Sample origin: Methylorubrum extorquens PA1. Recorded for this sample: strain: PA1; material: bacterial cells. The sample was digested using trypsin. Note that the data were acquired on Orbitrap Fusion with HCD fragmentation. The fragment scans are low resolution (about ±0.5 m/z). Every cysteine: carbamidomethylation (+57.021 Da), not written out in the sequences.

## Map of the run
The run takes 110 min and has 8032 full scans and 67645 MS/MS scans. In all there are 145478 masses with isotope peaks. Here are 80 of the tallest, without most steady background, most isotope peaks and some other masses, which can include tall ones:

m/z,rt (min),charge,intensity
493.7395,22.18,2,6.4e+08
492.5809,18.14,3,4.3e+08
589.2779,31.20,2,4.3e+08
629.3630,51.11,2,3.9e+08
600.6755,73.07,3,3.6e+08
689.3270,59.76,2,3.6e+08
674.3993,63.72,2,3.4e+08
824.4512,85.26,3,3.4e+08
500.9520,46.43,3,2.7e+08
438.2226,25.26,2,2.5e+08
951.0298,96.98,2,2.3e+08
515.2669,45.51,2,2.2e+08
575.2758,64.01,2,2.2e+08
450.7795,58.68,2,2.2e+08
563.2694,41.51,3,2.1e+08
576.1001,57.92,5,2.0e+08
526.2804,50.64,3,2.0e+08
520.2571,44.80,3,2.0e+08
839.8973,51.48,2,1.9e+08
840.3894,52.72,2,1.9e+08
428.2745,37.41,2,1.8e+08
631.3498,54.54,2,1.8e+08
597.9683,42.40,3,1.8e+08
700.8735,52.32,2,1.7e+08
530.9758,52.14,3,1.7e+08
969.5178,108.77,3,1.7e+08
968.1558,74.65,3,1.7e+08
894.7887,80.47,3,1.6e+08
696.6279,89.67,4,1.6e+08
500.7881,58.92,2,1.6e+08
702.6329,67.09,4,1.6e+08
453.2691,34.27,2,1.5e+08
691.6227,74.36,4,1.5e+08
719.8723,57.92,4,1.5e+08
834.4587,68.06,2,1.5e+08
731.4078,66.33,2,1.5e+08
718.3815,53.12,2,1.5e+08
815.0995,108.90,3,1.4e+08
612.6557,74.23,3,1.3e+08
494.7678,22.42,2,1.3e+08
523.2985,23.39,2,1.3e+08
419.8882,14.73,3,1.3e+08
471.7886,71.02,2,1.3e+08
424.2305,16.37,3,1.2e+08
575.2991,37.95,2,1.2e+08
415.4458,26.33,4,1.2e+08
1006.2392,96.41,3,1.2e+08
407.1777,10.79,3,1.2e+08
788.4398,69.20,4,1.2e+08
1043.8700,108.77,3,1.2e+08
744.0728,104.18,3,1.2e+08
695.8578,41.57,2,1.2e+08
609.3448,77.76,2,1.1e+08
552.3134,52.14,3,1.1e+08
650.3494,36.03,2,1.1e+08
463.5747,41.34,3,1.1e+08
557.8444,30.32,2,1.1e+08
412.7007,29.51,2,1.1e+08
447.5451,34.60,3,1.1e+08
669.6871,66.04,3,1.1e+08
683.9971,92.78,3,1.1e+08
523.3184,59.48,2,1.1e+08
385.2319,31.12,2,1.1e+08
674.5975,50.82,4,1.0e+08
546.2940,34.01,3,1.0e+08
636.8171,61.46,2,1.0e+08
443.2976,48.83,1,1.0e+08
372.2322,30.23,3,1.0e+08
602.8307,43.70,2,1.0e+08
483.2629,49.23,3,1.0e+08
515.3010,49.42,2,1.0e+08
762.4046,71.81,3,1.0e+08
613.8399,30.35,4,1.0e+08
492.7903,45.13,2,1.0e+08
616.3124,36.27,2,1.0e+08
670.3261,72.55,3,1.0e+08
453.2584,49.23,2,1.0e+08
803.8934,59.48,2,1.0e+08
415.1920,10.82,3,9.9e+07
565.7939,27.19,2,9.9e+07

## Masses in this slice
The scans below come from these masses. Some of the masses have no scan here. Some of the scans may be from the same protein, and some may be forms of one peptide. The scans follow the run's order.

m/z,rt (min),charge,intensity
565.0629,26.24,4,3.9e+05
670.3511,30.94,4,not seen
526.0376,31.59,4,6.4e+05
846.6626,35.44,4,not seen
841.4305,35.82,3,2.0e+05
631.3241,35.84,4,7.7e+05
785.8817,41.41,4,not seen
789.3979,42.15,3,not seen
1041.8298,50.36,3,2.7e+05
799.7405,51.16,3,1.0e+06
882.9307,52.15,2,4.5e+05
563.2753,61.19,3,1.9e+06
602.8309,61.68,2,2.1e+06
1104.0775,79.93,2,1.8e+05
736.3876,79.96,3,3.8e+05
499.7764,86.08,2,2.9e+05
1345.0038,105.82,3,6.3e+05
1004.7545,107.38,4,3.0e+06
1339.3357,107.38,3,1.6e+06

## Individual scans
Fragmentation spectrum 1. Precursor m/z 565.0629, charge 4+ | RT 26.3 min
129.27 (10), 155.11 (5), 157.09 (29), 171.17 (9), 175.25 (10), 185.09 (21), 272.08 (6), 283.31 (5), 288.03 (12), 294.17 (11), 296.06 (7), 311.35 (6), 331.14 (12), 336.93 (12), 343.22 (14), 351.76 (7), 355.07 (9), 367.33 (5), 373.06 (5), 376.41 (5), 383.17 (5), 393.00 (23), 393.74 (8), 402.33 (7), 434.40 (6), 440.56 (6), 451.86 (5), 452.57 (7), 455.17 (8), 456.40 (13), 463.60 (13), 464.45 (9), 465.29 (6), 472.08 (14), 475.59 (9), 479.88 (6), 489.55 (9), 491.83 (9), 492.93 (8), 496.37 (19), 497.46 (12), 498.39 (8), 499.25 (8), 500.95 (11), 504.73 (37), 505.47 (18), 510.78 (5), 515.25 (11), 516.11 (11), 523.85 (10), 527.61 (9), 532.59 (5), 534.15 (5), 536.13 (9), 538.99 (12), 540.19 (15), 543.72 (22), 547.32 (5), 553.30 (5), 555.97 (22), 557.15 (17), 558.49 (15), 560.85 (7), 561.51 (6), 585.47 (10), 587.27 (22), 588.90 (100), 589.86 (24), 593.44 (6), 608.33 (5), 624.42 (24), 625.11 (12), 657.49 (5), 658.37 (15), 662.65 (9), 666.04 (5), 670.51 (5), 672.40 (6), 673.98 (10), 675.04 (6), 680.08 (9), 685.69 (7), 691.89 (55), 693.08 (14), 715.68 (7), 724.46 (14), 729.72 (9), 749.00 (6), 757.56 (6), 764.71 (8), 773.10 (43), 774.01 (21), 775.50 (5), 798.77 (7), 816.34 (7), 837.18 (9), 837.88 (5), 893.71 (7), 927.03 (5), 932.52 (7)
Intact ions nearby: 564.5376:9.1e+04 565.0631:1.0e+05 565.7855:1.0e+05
Peptide candidates:
- SPSEAIKPTVAPAPPEKPERR	very strong
From: Endolytic murein transglycosylase (mltG, A0A1P8QKY2, Methylorubrum extorquens)
Ion assignments: a(2) or y(1)-H2O (157.09), b(2) (185.09), b(3) (272.08), y(2) (331.14), y(5) 2+ (343.22), y(10) 3+ (393.00), b(9) 2+ or y(7) 2+ (456.40), b(5) (472.08), y(8) 2+ (504.73), y(4)-NH3 or y(9) 2+ (540.19), y(15) 3+ (558.49), y(10) 2+ (588.90), y(11) 2+ (624.42), y(12) 2+ or b(14) 2+ (673.98), y(19) 3+ (691.89), y(13) 2+ (724.46), y(14) 2+ (773.10), y(15) 2+ (837.18)

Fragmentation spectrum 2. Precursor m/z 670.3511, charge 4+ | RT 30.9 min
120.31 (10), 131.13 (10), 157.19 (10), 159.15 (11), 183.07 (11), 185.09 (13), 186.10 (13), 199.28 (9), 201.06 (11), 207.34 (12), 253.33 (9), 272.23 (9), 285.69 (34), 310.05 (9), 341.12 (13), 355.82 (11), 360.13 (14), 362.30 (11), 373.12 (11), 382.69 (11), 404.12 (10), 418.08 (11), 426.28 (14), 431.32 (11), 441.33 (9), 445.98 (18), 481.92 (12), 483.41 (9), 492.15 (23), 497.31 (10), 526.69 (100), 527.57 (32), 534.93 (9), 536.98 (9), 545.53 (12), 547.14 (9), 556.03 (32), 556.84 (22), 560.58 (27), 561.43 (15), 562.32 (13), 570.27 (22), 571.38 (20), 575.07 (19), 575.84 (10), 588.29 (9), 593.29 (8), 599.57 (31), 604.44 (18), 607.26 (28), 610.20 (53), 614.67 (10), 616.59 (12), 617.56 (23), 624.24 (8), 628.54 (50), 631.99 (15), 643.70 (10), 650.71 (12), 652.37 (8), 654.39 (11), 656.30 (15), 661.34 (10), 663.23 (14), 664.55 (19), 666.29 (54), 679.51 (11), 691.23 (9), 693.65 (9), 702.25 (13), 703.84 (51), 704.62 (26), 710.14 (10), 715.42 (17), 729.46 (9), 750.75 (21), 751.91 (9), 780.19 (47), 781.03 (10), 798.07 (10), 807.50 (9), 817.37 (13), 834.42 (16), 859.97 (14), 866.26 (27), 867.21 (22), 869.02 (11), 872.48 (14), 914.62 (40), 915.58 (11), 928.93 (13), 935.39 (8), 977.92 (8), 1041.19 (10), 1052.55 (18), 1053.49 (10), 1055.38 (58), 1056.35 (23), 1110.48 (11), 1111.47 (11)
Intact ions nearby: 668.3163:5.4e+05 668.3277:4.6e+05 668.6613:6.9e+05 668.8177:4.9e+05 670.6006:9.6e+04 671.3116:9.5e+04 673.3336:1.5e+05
Peptide candidates:
- RRQEPPSPPPASEEPSLPNRPSPR	very strong
From: Endolytic murein transglycosylase (mltG, A0A1P8QKY2, Methylorubrum extorquens)
Ion assignments: b(2) 2+ or y(1)-H2O (157.19), y(2) (272.23), b(4) 2+ (285.69), b(7) 2+ (426.28), b(3) (441.33), b(4) (570.27), y(17) 3+ (610.20), y(20) 3+ (703.84), b(13) 2+ (715.42), b(14) 2+ (780.19), y(15) 2+ (817.37), b(7)-NH3 (834.42), y(16) 2+ (866.26), y(17) 2+ (914.62), y(20) 2+ (1055.38)

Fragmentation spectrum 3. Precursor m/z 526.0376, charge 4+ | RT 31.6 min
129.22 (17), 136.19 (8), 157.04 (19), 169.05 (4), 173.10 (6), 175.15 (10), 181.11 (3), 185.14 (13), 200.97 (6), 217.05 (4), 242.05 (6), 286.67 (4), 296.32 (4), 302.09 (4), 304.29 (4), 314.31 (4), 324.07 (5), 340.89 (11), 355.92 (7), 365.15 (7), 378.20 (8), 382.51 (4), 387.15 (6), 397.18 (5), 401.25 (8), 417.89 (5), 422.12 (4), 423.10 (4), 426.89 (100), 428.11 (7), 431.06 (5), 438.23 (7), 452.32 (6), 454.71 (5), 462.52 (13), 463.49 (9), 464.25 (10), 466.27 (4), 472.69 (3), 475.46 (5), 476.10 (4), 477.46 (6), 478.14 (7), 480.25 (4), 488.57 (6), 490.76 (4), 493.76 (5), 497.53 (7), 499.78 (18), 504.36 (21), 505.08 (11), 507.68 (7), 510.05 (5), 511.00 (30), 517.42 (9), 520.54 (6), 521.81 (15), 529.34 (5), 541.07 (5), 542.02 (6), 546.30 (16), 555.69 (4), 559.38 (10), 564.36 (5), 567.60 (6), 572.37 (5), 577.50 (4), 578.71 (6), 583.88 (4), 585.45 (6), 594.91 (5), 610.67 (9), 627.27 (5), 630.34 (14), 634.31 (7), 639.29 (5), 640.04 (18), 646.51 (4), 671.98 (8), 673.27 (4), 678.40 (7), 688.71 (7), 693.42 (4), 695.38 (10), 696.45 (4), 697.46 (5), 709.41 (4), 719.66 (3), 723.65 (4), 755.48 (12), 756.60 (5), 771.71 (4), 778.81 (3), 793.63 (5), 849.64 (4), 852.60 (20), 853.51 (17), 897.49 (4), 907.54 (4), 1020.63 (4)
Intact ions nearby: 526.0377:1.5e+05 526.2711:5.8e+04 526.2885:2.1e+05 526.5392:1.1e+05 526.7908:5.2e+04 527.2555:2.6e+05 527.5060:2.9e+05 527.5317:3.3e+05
Against scan 1, the neutral mass is about 156.10 Da lighter. The peaks in common include scan 1's b(2). Shifted by that mass, divided by the ion's charge: that scan's y(2) to 175.15 (y(1) here), y(8) 2+ to 426.89 (y(7) 2+ here), y(10) 2+ to 511.00 (y(9) 2+ here), y(11) 2+ to 546.30 (y(10) 2+ here), y(19) 3+ to 640.04 (y(18) 3+ here).
Peptide candidates:
- SPSEAIKPTVAPAPPEKPER	very strong
From: Endolytic murein transglycosylase (mltG, A0A1P8QKY2, Methylorubrum extorquens)
Ion assignments: a(2) or y(1)-H2O (157.04), y(1) (175.15), b(2) (185.14), y(2) (304.29), y(6) 2+ (378.20), y(3) or b(4) (401.25), y(7) 2+ (426.89), y(8) 2+ (462.52), y(9) 2+ (511.00), prec-H2O 4+ (521.81), y(4) (529.34), y(10) 2+ (546.30), b(6) (585.45), y(18) 3+ (640.04), y(6) (755.48), y(6) M+1 (756.60), y(7) (852.60), y(9) (1020.63)

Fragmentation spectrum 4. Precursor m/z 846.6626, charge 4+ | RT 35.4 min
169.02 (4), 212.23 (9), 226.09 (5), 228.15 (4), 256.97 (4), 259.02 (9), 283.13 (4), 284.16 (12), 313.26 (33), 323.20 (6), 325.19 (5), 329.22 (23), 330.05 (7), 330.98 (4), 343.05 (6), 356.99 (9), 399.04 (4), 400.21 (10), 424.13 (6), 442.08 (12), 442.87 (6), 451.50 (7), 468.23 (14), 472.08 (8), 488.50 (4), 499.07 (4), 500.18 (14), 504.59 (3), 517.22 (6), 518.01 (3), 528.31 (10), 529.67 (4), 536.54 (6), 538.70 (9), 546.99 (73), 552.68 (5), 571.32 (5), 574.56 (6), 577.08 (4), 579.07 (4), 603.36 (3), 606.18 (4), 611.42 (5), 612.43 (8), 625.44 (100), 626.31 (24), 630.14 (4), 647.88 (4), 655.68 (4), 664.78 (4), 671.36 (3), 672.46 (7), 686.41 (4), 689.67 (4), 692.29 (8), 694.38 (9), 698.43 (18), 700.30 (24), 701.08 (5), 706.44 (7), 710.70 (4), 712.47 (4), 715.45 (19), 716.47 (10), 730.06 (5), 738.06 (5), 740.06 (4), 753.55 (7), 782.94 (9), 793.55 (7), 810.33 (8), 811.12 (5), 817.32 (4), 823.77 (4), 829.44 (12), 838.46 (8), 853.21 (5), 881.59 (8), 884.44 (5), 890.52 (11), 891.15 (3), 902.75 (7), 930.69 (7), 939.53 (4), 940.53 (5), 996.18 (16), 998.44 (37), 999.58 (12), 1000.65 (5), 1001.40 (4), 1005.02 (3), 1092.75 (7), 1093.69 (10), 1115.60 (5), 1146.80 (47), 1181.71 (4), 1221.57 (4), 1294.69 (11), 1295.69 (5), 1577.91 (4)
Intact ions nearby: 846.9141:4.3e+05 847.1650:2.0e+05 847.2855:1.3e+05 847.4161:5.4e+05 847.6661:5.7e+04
Peptide candidates:
- SRQQSQPADPGAVDKVDPNTAEPNAGQPGAAPGR	very strong
From: Endolytic murein transglycosylase (mltG, A0A1P8QKY2, Methylorubrum extorquens)
Ion assignments: y(7) 2+ (313.26), y(3) (329.22), y(4) (400.21), b(8) 2+ (442.08), b(4) (500.18), y(6) (528.31), y(12) 2+ (546.99), y(7) (625.44), y(7) M+1 (626.31), b(6)-NH3 or b(20) 3+ (698.43), b(6) (715.45), b(6) M+1 (716.47), y(8) (753.55), y(10) or b(17)-H2O 2+ (881.59), b(17) 2+ or y(28) 3+ (890.52), b(19) 2+ (996.18), b(9) (998.44), b(9) M+1 (999.58), b(22) 2+ (1146.80), y(13) (1221.57), a(13) (1294.69)

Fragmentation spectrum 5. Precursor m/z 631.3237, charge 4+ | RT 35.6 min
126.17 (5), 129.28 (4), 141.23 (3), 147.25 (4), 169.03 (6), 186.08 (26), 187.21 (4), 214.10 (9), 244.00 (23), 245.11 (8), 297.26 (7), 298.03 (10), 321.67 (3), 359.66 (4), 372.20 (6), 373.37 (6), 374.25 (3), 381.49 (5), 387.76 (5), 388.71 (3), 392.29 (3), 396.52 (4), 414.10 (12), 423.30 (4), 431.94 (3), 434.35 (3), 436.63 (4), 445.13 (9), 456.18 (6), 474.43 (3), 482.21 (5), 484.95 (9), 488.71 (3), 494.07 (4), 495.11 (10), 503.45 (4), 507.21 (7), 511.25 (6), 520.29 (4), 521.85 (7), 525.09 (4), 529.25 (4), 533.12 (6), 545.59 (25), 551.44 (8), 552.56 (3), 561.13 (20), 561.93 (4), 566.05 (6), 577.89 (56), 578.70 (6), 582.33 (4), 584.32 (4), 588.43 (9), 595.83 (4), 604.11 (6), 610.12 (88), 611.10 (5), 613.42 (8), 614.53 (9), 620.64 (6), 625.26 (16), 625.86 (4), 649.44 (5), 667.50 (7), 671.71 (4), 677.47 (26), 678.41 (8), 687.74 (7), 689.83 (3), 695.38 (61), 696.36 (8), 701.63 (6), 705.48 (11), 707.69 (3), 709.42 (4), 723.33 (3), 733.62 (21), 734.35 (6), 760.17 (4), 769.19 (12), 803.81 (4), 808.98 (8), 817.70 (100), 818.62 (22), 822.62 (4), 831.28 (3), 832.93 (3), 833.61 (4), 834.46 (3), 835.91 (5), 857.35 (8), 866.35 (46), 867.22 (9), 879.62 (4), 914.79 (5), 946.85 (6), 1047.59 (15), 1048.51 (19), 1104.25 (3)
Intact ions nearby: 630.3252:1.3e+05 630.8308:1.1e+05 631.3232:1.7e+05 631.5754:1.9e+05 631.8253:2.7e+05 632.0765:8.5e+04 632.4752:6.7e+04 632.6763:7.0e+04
Relative to scan 2, the neutral mass is about 156.11 Da lighter. Shared peaks include that scan's y(15) 2+, y(16) 2+ and y(17) 3+. Shifted by that mass: scan 2's b(4) to 414.10 (b(3) here).
Peptide candidates:
- RQEPPSPPPASEEPSLPNRPSPR	very strong
From: Endolytic murein transglycosylase (mltG, A0A1P8QKY2, Methylorubrum extorquens)
Ion assignments: b(3) (414.10), b(8) 2+ (445.13), y(4) (456.18), b(4) (511.25), y(15) 3+ (545.59), y(10) 2+ (561.13), y(16) 3+ (577.89), y(17) 3+ (610.12), y(11) 2+ (625.26), b(6)-H2O (677.47), b(6)-H2O M+1 (678.41), b(6) (695.38), b(6) M+1 (696.36), y(13) 2+ (733.62), y(14) 2+ (769.19), y(15) 2+ (817.70), y(16) 2+ (866.35)

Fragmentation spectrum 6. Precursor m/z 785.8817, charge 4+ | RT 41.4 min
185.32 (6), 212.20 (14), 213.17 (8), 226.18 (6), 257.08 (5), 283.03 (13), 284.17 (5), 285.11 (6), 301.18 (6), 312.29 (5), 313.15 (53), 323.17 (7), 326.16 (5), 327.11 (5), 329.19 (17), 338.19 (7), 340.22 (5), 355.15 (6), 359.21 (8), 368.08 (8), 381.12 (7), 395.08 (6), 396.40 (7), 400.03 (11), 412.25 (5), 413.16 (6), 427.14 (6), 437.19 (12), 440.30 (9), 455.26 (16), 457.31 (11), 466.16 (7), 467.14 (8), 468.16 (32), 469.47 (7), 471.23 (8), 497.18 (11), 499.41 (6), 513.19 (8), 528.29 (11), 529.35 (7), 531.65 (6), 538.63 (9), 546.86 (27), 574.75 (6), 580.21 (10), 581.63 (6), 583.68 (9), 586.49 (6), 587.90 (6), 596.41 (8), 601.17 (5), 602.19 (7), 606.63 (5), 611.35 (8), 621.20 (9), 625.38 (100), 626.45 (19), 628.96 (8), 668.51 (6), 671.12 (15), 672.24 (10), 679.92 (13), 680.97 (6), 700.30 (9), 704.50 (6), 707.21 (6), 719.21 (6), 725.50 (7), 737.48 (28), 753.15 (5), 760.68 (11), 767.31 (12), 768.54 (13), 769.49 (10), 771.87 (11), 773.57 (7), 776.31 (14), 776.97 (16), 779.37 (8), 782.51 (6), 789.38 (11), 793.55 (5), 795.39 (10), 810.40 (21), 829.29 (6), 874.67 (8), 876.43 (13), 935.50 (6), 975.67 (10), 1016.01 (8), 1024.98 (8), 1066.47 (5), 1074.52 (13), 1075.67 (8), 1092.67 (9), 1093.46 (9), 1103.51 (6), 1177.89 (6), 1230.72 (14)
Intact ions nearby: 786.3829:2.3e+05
Compared with scan 4, the neutral mass is about 243.12 Da lighter. Recurring here: that scan's y(3), y(4), y(6), y(7), y(7) 2+ and y(12) 2+. Moved by the same mass, divided by the ion's charge: that scan's b(4) to 257.08 (b(2) here), b(22) 2+ to 1024.98 (b(20) 2+ here).
Peptide candidates:
- QQSQPADPGAVDKVDPNTAEPNAGQPGAAPGR	strong
From: Endolytic murein transglycosylase (mltG, A0A1P8QKY2, Methylorubrum extorquens)
Ion assignments: b(2) (257.08), y(7) 2+ (313.15), b(3)-H2O (326.16), b(3)-NH3 (327.11), y(3) (329.19), y(4) (400.03), b(4)-NH3 or b(9) 2+ (455.26), y(5) (471.23), y(6) (528.29), y(12) 2+ (546.86), y(7) (625.38), y(7) M+1 (626.45), y(9) (810.40), b(20)-H2O 2+ (1016.01), b(20) 2+ (1024.98), y(12)-H2O (1074.52), y(12)-H2O M+1 (1075.67), y(12) (1092.67)

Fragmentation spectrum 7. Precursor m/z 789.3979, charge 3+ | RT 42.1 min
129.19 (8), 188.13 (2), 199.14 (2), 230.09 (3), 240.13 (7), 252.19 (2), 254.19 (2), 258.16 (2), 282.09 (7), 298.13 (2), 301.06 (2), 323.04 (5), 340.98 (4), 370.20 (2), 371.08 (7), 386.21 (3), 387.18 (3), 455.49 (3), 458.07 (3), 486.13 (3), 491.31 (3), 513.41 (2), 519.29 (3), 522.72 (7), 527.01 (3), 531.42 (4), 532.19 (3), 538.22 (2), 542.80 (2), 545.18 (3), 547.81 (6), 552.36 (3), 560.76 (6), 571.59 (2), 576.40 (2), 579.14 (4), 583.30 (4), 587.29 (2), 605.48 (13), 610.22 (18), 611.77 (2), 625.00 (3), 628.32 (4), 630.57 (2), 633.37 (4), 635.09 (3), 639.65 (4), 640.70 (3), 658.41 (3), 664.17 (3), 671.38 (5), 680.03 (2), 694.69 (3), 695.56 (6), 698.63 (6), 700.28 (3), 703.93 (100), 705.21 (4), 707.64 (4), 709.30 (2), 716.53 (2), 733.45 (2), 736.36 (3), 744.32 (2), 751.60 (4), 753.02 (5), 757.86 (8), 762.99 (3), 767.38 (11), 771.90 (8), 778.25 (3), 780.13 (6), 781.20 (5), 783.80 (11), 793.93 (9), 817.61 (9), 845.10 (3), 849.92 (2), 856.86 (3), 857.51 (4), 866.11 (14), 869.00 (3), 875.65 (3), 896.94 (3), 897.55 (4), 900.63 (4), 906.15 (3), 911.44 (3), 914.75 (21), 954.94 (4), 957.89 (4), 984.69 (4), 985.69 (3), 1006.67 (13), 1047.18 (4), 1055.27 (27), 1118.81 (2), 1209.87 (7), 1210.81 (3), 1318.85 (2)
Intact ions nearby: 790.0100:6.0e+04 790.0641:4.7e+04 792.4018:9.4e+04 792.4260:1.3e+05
Relative to scan 5, the neutral mass is about 156.09 Da lighter. Shared peaks include that scan's y(15) 2+, y(16) 2+ and y(17) 3+. Shifted by that mass: that scan's b(3) to 258.16 (b(2) here).
Peptide candidates:
- QEPPSPPPASEEPSLPNRPSPR	strong
From: Endolytic murein transglycosylase (mltG, A0A1P8QKY2, Methylorubrum extorquens)
Ion assignments: a(2) (230.09), b(2)-H2O (240.13), b(2) (258.16), y(17) 3+ (610.22), y(20) 3+ (703.93), prec-H2O 3+ (783.80), y(15) 2+ (817.61), y(16) 2+ (866.11), y(17) 2+ (914.75), y(19) 2+ (1006.67), y(20) 2+ (1055.27)

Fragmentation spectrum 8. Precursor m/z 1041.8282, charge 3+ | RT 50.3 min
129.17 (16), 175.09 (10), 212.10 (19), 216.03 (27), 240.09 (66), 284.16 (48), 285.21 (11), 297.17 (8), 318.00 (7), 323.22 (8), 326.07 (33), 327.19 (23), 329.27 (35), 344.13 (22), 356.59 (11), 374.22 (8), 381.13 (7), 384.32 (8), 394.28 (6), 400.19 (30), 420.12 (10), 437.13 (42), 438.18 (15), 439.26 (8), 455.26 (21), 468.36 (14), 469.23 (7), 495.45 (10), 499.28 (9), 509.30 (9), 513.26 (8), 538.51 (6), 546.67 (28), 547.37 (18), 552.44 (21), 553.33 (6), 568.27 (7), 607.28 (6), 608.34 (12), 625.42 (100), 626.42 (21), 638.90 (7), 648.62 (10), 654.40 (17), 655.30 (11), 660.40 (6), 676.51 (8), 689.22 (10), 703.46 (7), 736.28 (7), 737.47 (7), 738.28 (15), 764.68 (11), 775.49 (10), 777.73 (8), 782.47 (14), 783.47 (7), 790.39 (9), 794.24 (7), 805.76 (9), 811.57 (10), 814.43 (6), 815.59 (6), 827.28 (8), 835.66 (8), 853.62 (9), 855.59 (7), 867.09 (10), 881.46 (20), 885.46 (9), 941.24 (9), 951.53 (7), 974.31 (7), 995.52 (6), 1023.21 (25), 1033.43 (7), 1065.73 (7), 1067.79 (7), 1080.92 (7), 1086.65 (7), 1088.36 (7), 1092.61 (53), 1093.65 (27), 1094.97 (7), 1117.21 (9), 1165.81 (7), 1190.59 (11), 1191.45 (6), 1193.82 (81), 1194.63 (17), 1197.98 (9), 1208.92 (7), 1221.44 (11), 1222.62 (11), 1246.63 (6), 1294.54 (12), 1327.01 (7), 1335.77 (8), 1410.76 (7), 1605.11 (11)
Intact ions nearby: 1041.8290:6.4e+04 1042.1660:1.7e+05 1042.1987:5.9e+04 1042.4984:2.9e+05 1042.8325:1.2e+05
Compared with scan 6, this peptide measures about 17.03 Da lighter. Shared peaks include that scan's y(3), y(4), y(7) and y(12). Shifted by that mass: scan 6's b(2) to 240.09.
Peptide candidates:
- [-17.0265]-QQSQPADPGAVDKVDPNTAEPNAGQPGAAPGR	very strong
From: Endolytic murein transglycosylase (mltG, A0A1P8QKY2, Methylorubrum extorquens)
Ion assignments: y(1) (175.09), a(2) (212.10), b(2) (240.09), y(3) (329.27), y(4) (400.19), b(4)-H2O (437.13), b(4) (455.26), b(5) (552.44), b(5) M+1 (553.33), y(7)-NH3 (608.34), y(7) (625.42), y(7) M+1 (626.42), b(7) (738.28), y(10) (881.46), y(20) 2+ (974.31), y(11) (995.52), y(12) (1092.61), y(12) M+1 (1093.65), y(25) 2+ (1193.82)

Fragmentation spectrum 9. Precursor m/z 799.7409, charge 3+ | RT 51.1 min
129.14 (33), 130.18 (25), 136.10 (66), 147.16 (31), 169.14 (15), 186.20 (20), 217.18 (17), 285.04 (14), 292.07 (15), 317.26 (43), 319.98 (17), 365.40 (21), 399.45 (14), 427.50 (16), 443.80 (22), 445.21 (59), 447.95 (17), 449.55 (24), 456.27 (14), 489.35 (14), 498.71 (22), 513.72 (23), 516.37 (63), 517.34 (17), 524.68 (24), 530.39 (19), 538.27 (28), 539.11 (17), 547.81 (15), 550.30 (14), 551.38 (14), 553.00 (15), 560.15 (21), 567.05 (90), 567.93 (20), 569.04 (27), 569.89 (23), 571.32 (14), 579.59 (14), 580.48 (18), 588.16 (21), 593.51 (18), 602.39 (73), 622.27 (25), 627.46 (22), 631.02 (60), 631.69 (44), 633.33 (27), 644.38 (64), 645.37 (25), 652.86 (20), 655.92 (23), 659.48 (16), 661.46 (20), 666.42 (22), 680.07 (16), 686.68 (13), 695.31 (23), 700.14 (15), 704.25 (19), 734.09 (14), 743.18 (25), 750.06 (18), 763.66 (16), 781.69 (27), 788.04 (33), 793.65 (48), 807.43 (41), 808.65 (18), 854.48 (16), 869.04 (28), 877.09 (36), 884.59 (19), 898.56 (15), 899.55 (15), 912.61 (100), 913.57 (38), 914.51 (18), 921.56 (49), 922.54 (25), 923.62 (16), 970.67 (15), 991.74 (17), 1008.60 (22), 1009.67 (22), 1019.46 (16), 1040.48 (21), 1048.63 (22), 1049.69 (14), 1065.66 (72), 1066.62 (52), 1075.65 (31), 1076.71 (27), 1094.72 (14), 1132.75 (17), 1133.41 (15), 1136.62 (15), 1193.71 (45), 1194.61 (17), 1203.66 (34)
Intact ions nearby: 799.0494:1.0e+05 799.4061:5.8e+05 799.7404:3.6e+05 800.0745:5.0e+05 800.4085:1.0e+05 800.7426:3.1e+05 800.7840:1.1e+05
Peptide candidates: not identified

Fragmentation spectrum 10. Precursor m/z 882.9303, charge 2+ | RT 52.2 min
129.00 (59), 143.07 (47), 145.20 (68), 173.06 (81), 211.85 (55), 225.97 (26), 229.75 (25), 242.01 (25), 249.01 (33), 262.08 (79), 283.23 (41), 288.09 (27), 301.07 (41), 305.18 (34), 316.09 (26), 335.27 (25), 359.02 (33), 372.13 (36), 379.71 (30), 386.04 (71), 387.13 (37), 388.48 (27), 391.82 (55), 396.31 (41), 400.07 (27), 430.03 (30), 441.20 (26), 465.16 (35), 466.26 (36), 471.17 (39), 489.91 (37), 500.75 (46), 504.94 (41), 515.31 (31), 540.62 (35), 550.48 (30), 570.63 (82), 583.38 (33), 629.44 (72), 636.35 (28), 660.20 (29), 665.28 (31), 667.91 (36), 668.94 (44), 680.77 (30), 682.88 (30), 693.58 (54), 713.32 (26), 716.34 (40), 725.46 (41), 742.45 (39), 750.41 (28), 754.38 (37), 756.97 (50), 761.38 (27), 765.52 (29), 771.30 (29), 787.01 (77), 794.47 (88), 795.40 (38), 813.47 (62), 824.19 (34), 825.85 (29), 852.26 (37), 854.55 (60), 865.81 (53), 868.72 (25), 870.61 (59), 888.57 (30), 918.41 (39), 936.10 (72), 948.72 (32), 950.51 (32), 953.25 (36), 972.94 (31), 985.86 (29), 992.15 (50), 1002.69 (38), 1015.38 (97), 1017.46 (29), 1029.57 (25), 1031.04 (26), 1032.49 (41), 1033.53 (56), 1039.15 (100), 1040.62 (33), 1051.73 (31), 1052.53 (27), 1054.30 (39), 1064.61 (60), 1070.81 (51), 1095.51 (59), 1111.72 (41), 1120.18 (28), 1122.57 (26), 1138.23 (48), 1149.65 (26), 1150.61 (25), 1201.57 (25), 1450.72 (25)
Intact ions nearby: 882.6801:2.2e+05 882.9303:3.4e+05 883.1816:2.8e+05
Peptide candidates: none found

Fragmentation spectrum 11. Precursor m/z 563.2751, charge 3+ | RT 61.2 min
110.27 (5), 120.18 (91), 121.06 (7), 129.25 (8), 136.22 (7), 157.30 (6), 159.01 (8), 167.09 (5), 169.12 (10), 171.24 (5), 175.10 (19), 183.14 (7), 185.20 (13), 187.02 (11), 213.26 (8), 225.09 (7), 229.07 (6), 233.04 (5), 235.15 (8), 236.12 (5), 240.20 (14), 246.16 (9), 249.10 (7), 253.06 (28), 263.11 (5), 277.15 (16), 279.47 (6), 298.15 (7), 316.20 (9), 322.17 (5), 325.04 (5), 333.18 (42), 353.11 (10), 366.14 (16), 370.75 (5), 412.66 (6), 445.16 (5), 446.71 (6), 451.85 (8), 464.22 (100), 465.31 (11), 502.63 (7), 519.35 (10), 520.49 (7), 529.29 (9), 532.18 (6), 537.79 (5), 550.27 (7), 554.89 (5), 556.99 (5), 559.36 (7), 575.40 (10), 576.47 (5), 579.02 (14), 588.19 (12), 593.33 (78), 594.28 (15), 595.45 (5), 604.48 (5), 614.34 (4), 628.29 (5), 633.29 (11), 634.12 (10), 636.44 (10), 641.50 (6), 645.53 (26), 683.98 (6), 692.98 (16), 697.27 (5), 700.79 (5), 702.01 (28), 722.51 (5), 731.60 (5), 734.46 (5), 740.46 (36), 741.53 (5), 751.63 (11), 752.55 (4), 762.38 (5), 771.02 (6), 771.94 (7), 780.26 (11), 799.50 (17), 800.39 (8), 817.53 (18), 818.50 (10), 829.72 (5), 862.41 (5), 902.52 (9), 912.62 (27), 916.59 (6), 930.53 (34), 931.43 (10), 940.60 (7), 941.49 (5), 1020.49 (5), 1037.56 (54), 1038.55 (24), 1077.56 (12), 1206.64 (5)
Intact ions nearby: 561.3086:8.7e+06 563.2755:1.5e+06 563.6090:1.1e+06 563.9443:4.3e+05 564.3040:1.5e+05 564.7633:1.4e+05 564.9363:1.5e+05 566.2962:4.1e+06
Peptide candidates:
- EGVIDHPSLFEMSAR	very strong
From: Endolytic murein transglycosylase (mltG, A0A1P8QKY2, Methylorubrum extorquens)
Ion assignments: imm F (120.18), a(2) (159.01), y(3) 2+ (167.09), b(2)-H2O (169.12), y(1) (175.10), b(2) (187.02), y(2) (246.16), y(3)-NH3 (316.20), y(3) (333.18), y(4) (464.22), y(4) M+1 (465.31), y(9) 2+ (519.35), y(10)-H2O 2+ (579.02), y(10) 2+ (588.19), y(5) (593.33), y(5) M+1 (594.28), b(6)-H2O (633.29), y(11)-H2O 2+ (636.44), y(11) 2+ (645.53), y(12)-H2O 2+ (692.98), y(12) 2+ (702.01), y(6) (740.46), y(6) M+1 (741.53), y(13) 2+ (751.63), y(14) 2+ (780.26), b(9)-H2O (930.53), b(9)-H2O M+1 (931.43), y(8) (940.60), y(9)-NH3 (1020.49), y(9) (1037.56), y(9) M+1 (1038.55), b(10)-H2O (1077.56), b(11)-H2O (1206.64)

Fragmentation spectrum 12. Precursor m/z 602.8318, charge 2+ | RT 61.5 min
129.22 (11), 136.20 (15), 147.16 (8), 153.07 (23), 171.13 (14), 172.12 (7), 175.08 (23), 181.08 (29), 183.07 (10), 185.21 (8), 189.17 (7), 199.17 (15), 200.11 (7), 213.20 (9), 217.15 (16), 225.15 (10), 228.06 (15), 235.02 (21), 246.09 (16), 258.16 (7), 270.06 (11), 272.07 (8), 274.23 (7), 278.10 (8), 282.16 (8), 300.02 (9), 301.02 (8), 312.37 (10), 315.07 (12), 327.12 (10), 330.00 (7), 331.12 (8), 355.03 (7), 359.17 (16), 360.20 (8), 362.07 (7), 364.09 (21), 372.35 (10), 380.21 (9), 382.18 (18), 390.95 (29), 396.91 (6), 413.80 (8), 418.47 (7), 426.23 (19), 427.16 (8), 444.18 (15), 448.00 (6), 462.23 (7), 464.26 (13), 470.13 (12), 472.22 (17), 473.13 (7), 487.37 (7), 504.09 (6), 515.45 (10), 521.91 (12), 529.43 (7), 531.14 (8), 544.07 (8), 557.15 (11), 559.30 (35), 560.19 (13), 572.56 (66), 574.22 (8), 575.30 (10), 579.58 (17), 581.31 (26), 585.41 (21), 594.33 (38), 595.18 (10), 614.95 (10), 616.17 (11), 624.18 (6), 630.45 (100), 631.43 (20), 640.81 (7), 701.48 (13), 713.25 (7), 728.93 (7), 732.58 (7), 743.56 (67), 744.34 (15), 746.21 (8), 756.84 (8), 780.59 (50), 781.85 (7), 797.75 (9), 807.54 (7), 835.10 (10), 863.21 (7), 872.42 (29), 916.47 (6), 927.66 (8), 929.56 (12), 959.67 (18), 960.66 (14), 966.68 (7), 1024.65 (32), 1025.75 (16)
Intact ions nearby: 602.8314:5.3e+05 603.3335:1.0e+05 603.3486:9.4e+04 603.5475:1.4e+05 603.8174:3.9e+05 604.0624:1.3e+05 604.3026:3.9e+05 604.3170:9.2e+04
Peptide candidates:
- SGTSEIASILAR	very strong
From: Endolytic murein transglycosylase (mltG, A0A1P8QKY2, Methylorubrum extorquens)
Ion assignments: y(1) (175.08), b(3)-H2O or y(2)-H2O (228.06), b(3) or y(2) (246.09), b(4)-H2O (315.07), y(3) (359.17), y(7) 2+ (372.35), b(5)-H2O (444.18), b(5) (462.23), y(4) (472.22), y(4) M+1 (473.13), b(6)-H2O (557.15), y(5) (559.30), y(5) M+1 (560.19), b(6) (575.30), y(6) (630.45), y(6) M+1 (631.43), y(7) (743.56), y(8) (872.42), y(9) or b(10) (959.67)

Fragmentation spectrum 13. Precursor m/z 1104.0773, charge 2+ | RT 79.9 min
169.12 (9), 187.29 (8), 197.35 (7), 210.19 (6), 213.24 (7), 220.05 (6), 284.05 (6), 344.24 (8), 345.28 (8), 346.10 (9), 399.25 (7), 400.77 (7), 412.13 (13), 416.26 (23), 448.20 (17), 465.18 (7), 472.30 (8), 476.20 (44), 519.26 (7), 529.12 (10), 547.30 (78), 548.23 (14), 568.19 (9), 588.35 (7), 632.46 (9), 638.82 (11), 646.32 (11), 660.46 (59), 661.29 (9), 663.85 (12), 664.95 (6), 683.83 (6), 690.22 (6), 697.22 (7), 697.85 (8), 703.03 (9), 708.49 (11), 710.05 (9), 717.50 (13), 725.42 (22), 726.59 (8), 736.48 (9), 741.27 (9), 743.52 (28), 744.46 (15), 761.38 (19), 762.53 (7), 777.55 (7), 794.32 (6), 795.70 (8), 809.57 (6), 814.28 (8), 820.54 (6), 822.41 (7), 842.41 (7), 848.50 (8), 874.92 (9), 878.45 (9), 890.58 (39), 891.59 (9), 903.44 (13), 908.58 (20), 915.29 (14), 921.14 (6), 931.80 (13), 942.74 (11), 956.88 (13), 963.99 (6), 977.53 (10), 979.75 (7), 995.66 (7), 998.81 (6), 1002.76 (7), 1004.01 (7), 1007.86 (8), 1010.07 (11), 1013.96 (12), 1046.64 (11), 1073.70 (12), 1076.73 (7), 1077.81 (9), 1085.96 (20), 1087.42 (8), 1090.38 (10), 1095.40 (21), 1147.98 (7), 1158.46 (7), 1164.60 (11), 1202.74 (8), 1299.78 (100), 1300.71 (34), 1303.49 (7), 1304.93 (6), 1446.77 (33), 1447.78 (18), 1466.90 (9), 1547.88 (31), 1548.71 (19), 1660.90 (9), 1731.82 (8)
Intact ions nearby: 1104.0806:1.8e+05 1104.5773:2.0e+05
Peptide candidates:
- [-17.0265]-QVQHAITFPEGLTSEQIVAR	very strong
From: Endolytic murein transglycosylase (mltG, A0A1P8QKY2, Methylorubrum extorquens)
Ion assignments: a(4) (448.20), b(4) (476.20), a(5) (519.26), b(5) (547.30), b(5) M+1 (548.23), a(6) (632.46), b(6) (660.46), b(6) M+1 (661.29), b(7)-H2O (743.52), b(7) (761.38), b(7) M+1 (762.53), b(8)-H2O (890.58), y(8) (903.44), b(8) (908.58), a(9) (977.53), y(10) (1073.70), prec-H2O 2+ (1095.40), y(11) (1202.74), y(12) (1299.78), y(12) M+1 (1300.71), b(12) (1304.93), y(13) (1446.77), y(13) M+1 (1447.78), y(14) (1547.88), y(14) M+1 (1548.71), y(15) (1660.90), b(16)-H2O or y(16) (1731.82)

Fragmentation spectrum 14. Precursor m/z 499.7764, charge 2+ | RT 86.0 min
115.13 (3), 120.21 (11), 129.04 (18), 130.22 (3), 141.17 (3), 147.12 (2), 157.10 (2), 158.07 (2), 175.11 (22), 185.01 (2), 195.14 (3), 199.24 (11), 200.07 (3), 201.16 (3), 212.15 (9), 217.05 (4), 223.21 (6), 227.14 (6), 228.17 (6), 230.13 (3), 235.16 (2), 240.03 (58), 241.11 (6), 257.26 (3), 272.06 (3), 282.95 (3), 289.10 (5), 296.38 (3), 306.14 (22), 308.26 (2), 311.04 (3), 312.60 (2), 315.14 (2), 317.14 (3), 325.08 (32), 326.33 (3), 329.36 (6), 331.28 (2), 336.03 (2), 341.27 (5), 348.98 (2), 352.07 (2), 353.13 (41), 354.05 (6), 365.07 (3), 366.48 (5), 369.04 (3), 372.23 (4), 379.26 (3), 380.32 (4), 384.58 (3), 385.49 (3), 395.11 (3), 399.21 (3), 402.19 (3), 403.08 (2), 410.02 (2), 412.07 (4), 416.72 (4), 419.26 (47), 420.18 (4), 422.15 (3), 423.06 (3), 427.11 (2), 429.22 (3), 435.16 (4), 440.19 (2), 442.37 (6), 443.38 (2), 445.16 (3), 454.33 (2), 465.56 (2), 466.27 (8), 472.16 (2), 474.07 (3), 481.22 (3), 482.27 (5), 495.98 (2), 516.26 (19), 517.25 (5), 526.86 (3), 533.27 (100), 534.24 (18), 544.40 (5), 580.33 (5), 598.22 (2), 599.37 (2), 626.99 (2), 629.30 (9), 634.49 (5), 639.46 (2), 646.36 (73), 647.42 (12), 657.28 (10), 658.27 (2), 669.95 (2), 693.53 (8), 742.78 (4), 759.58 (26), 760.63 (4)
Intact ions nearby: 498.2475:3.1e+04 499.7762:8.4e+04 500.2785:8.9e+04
Peptide candidates:
- [-17.0265]-QQILNLMR	very strong
From: Endolytic murein transglycosylase (mltG, A0A1P8QKY2, Methylorubrum extorquens)
Ion assignments: y(1)-H2O (157.10), y(1)-NH3 (158.07), y(1) (175.11), a(2) (212.15), b(2) (240.03), y(2)-NH3 (289.10), y(2) (306.14), a(3) (325.08), b(3) (353.13), b(3) M+1 (354.05), y(3)-NH3 (402.19), y(3) (419.26), y(3) M+1 (420.18), b(4) (466.27), y(4)-NH3 (516.26), y(4)-NH3 M+1 (517.25), y(4) (533.27), y(4) M+1 (534.24), b(5) (580.33), y(5)-NH3 (629.30), y(5) (646.36), y(5) M+1 (647.42), y(6) (759.58), y(6) M+1 (760.63)

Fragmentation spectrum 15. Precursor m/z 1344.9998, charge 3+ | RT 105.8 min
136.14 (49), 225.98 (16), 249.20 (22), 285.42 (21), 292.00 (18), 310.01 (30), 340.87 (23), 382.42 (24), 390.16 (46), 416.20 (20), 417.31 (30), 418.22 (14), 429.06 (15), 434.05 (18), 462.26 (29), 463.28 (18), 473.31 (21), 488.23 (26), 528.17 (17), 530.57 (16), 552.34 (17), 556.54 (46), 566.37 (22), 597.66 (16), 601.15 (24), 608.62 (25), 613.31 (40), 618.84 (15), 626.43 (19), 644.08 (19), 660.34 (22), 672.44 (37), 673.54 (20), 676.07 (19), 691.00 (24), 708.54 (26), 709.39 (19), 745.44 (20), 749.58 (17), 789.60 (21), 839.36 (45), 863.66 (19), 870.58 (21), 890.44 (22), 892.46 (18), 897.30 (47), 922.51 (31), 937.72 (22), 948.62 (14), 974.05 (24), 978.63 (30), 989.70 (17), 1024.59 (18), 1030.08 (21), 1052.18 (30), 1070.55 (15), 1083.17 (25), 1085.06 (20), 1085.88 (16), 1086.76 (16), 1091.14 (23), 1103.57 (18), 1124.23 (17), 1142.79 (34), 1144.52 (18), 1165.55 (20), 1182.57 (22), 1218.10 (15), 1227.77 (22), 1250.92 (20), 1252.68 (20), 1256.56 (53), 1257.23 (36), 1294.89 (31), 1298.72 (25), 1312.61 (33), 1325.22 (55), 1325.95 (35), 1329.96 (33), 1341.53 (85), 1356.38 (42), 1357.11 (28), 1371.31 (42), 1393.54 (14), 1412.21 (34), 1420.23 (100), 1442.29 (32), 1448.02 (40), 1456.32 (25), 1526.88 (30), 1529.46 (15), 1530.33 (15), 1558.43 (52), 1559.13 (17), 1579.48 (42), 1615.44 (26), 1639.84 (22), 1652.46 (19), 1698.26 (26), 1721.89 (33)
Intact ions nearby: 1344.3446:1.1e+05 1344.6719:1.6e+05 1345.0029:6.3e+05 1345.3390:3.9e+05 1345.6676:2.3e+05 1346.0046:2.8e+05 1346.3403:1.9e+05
Peptide candidates:
- YIGAGLACLGM[+15.9949]AGASIGLGNLFGQFYAGALRN[+0.9840]PSAADSQR	moderate
- YIGAGLACLGM[+15.9949]AGASIGLGN[+0.9840]LFGQFYAGALRNPSAADSQR	very weak
Localization is not certain.
From: ATP synthase subunit c (atpE, A0A1S1P6E5, Methylorubrum extorquens), if the peptide is right
Ion assignments (best match): imm Y (136.14), a(2) (249.20), y(3) (390.16), y(8) 2+ (416.20), b(5) (462.26), y(4)-NH3 (488.23), y(12) 2+ (644.08), y(13) 2+ (672.44), y(15) 2+ (789.60), b(23) 2+ (1091.14), y(21) 2+ (1142.79), y(23) 2+ (1227.77), y(24) 2+ (1256.56), y(25) 2+ (1312.61), y(26) 2+ (1356.38), y(28) 2+ (1420.23), y(30) 2+ (1529.46)

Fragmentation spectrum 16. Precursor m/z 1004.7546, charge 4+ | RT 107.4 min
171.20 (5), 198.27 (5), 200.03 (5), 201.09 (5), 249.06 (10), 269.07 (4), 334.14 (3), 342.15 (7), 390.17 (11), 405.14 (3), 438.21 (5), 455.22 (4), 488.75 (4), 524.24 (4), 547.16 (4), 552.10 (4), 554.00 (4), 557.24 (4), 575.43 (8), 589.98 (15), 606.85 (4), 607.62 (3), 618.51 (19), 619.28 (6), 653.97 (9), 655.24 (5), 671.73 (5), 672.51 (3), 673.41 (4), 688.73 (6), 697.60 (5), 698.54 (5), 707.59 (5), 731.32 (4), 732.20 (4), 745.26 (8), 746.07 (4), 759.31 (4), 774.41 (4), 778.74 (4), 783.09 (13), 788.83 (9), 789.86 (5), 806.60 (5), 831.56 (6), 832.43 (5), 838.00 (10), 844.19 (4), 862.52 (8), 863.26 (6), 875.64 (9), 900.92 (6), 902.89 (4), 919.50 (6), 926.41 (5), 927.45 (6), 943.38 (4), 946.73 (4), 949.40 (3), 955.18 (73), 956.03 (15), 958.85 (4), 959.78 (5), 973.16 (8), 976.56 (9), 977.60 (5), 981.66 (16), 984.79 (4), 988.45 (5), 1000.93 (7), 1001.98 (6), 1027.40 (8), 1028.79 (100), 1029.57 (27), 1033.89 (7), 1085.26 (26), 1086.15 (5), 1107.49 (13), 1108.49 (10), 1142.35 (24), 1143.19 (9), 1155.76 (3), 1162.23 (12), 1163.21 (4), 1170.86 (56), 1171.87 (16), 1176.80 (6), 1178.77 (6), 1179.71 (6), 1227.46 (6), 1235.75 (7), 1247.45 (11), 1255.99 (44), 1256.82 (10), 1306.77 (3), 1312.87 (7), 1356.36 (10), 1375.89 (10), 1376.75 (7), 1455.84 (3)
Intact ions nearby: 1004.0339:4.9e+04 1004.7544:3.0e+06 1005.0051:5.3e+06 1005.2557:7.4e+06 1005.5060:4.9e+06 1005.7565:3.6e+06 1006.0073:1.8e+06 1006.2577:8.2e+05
Peptide candidates:
- YIGAGLACLGMAGASIGLGNLFGQFYAGALRNPSAADSQR	very strong
From: ATP synthase subunit c (atpE, A0A1S1P6E5, Methylorubrum extorquens)
Ion assignments: a(2) (249.06), b(3) (334.14), y(3) (390.17), b(4) (405.14), b(6) (575.43), b(12) 2+ (589.98), b(13) 2+ or a(7) (618.51), b(14) 2+ (653.97), y(15) 2+ (788.83), y(16) 2+ (862.52), b(9) (919.50), y(9)-H2O (927.45), y(18) 2+ (955.18), b(10) (976.56), b(10) M+1 (977.60), y(19) 2+ (1028.79), y(20) 2+ (1085.26), b(11) (1107.49), b(11) M+1 (1108.49), y(21) 2+ (1142.35), y(22) 2+ (1170.86), b(13) (1235.75), y(38) 3+ or y(24)-NH3 2+ (1247.45), y(24) 2+ (1255.99), b(14) (1306.77)

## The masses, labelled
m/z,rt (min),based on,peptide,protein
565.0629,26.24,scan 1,SPSEAIKPTVAPAPPEKPERR,mltG
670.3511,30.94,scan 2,RRQEPPSPPPASEEPSLPNRPSPR,mltG
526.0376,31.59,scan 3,SPSEAIKPTVAPAPPEKPER,mltG
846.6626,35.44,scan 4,SRQQSQPADPGAVDKVDPNTAEPNAGQPGAAPGR,mltG
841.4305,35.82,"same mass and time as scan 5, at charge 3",RQEPPSPPPASEEPSLPNRPSPR,mltG
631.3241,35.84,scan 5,RQEPPSPPPASEEPSLPNRPSPR,mltG
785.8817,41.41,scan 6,QQSQPADPGAVDKVDPNTAEPNAGQPGAAPGR,mltG
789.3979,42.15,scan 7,QEPPSPPPASEEPSLPNRPSPR,mltG
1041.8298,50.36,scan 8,[-17.0265]-QQSQPADPGAVDKVDPNTAEPNAGQPGAAPGR,mltG
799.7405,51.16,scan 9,unlabelled,-
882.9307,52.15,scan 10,unlabelled,-
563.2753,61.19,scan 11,EGVIDHPSLFEMSAR,mltG
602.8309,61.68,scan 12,SGTSEIASILAR,mltG
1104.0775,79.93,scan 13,[-17.0265]-QVQHAITFPEGLTSEQIVAR,mltG
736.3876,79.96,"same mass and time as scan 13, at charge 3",[-17.0265]-QVQHAITFPEGLTSEQIVAR,mltG
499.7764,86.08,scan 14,[-17.0265]-QQILNLMR,mltG
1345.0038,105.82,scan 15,YIGAGLACLGM[+15.9949]AGASIGLGNLFGQFYAGALRN[+0.9840]PSAADSQR (uncertain),"atpE, if the peptide is right"
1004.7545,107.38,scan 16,YIGAGLACLGMAGASIGLGNLFGQFYAGALRNPSAADSQR,atpE
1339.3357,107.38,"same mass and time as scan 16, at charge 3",YIGAGLACLGMAGASIGLGNLFGQFYAGALRNPSAADSQR,atpE

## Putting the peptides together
- Scans 1, 2, 3, 4, 5, 6, 7, 8, 11, 12, 13 and 14: 11 peptides of Endolytic murein transglycosylase (mltG, A0A1P8QKY2, Methylorubrum extorquens). These scans cover residues 4-48, 99-125, 157-176, 210-217 and 374-407 of its 467 residues.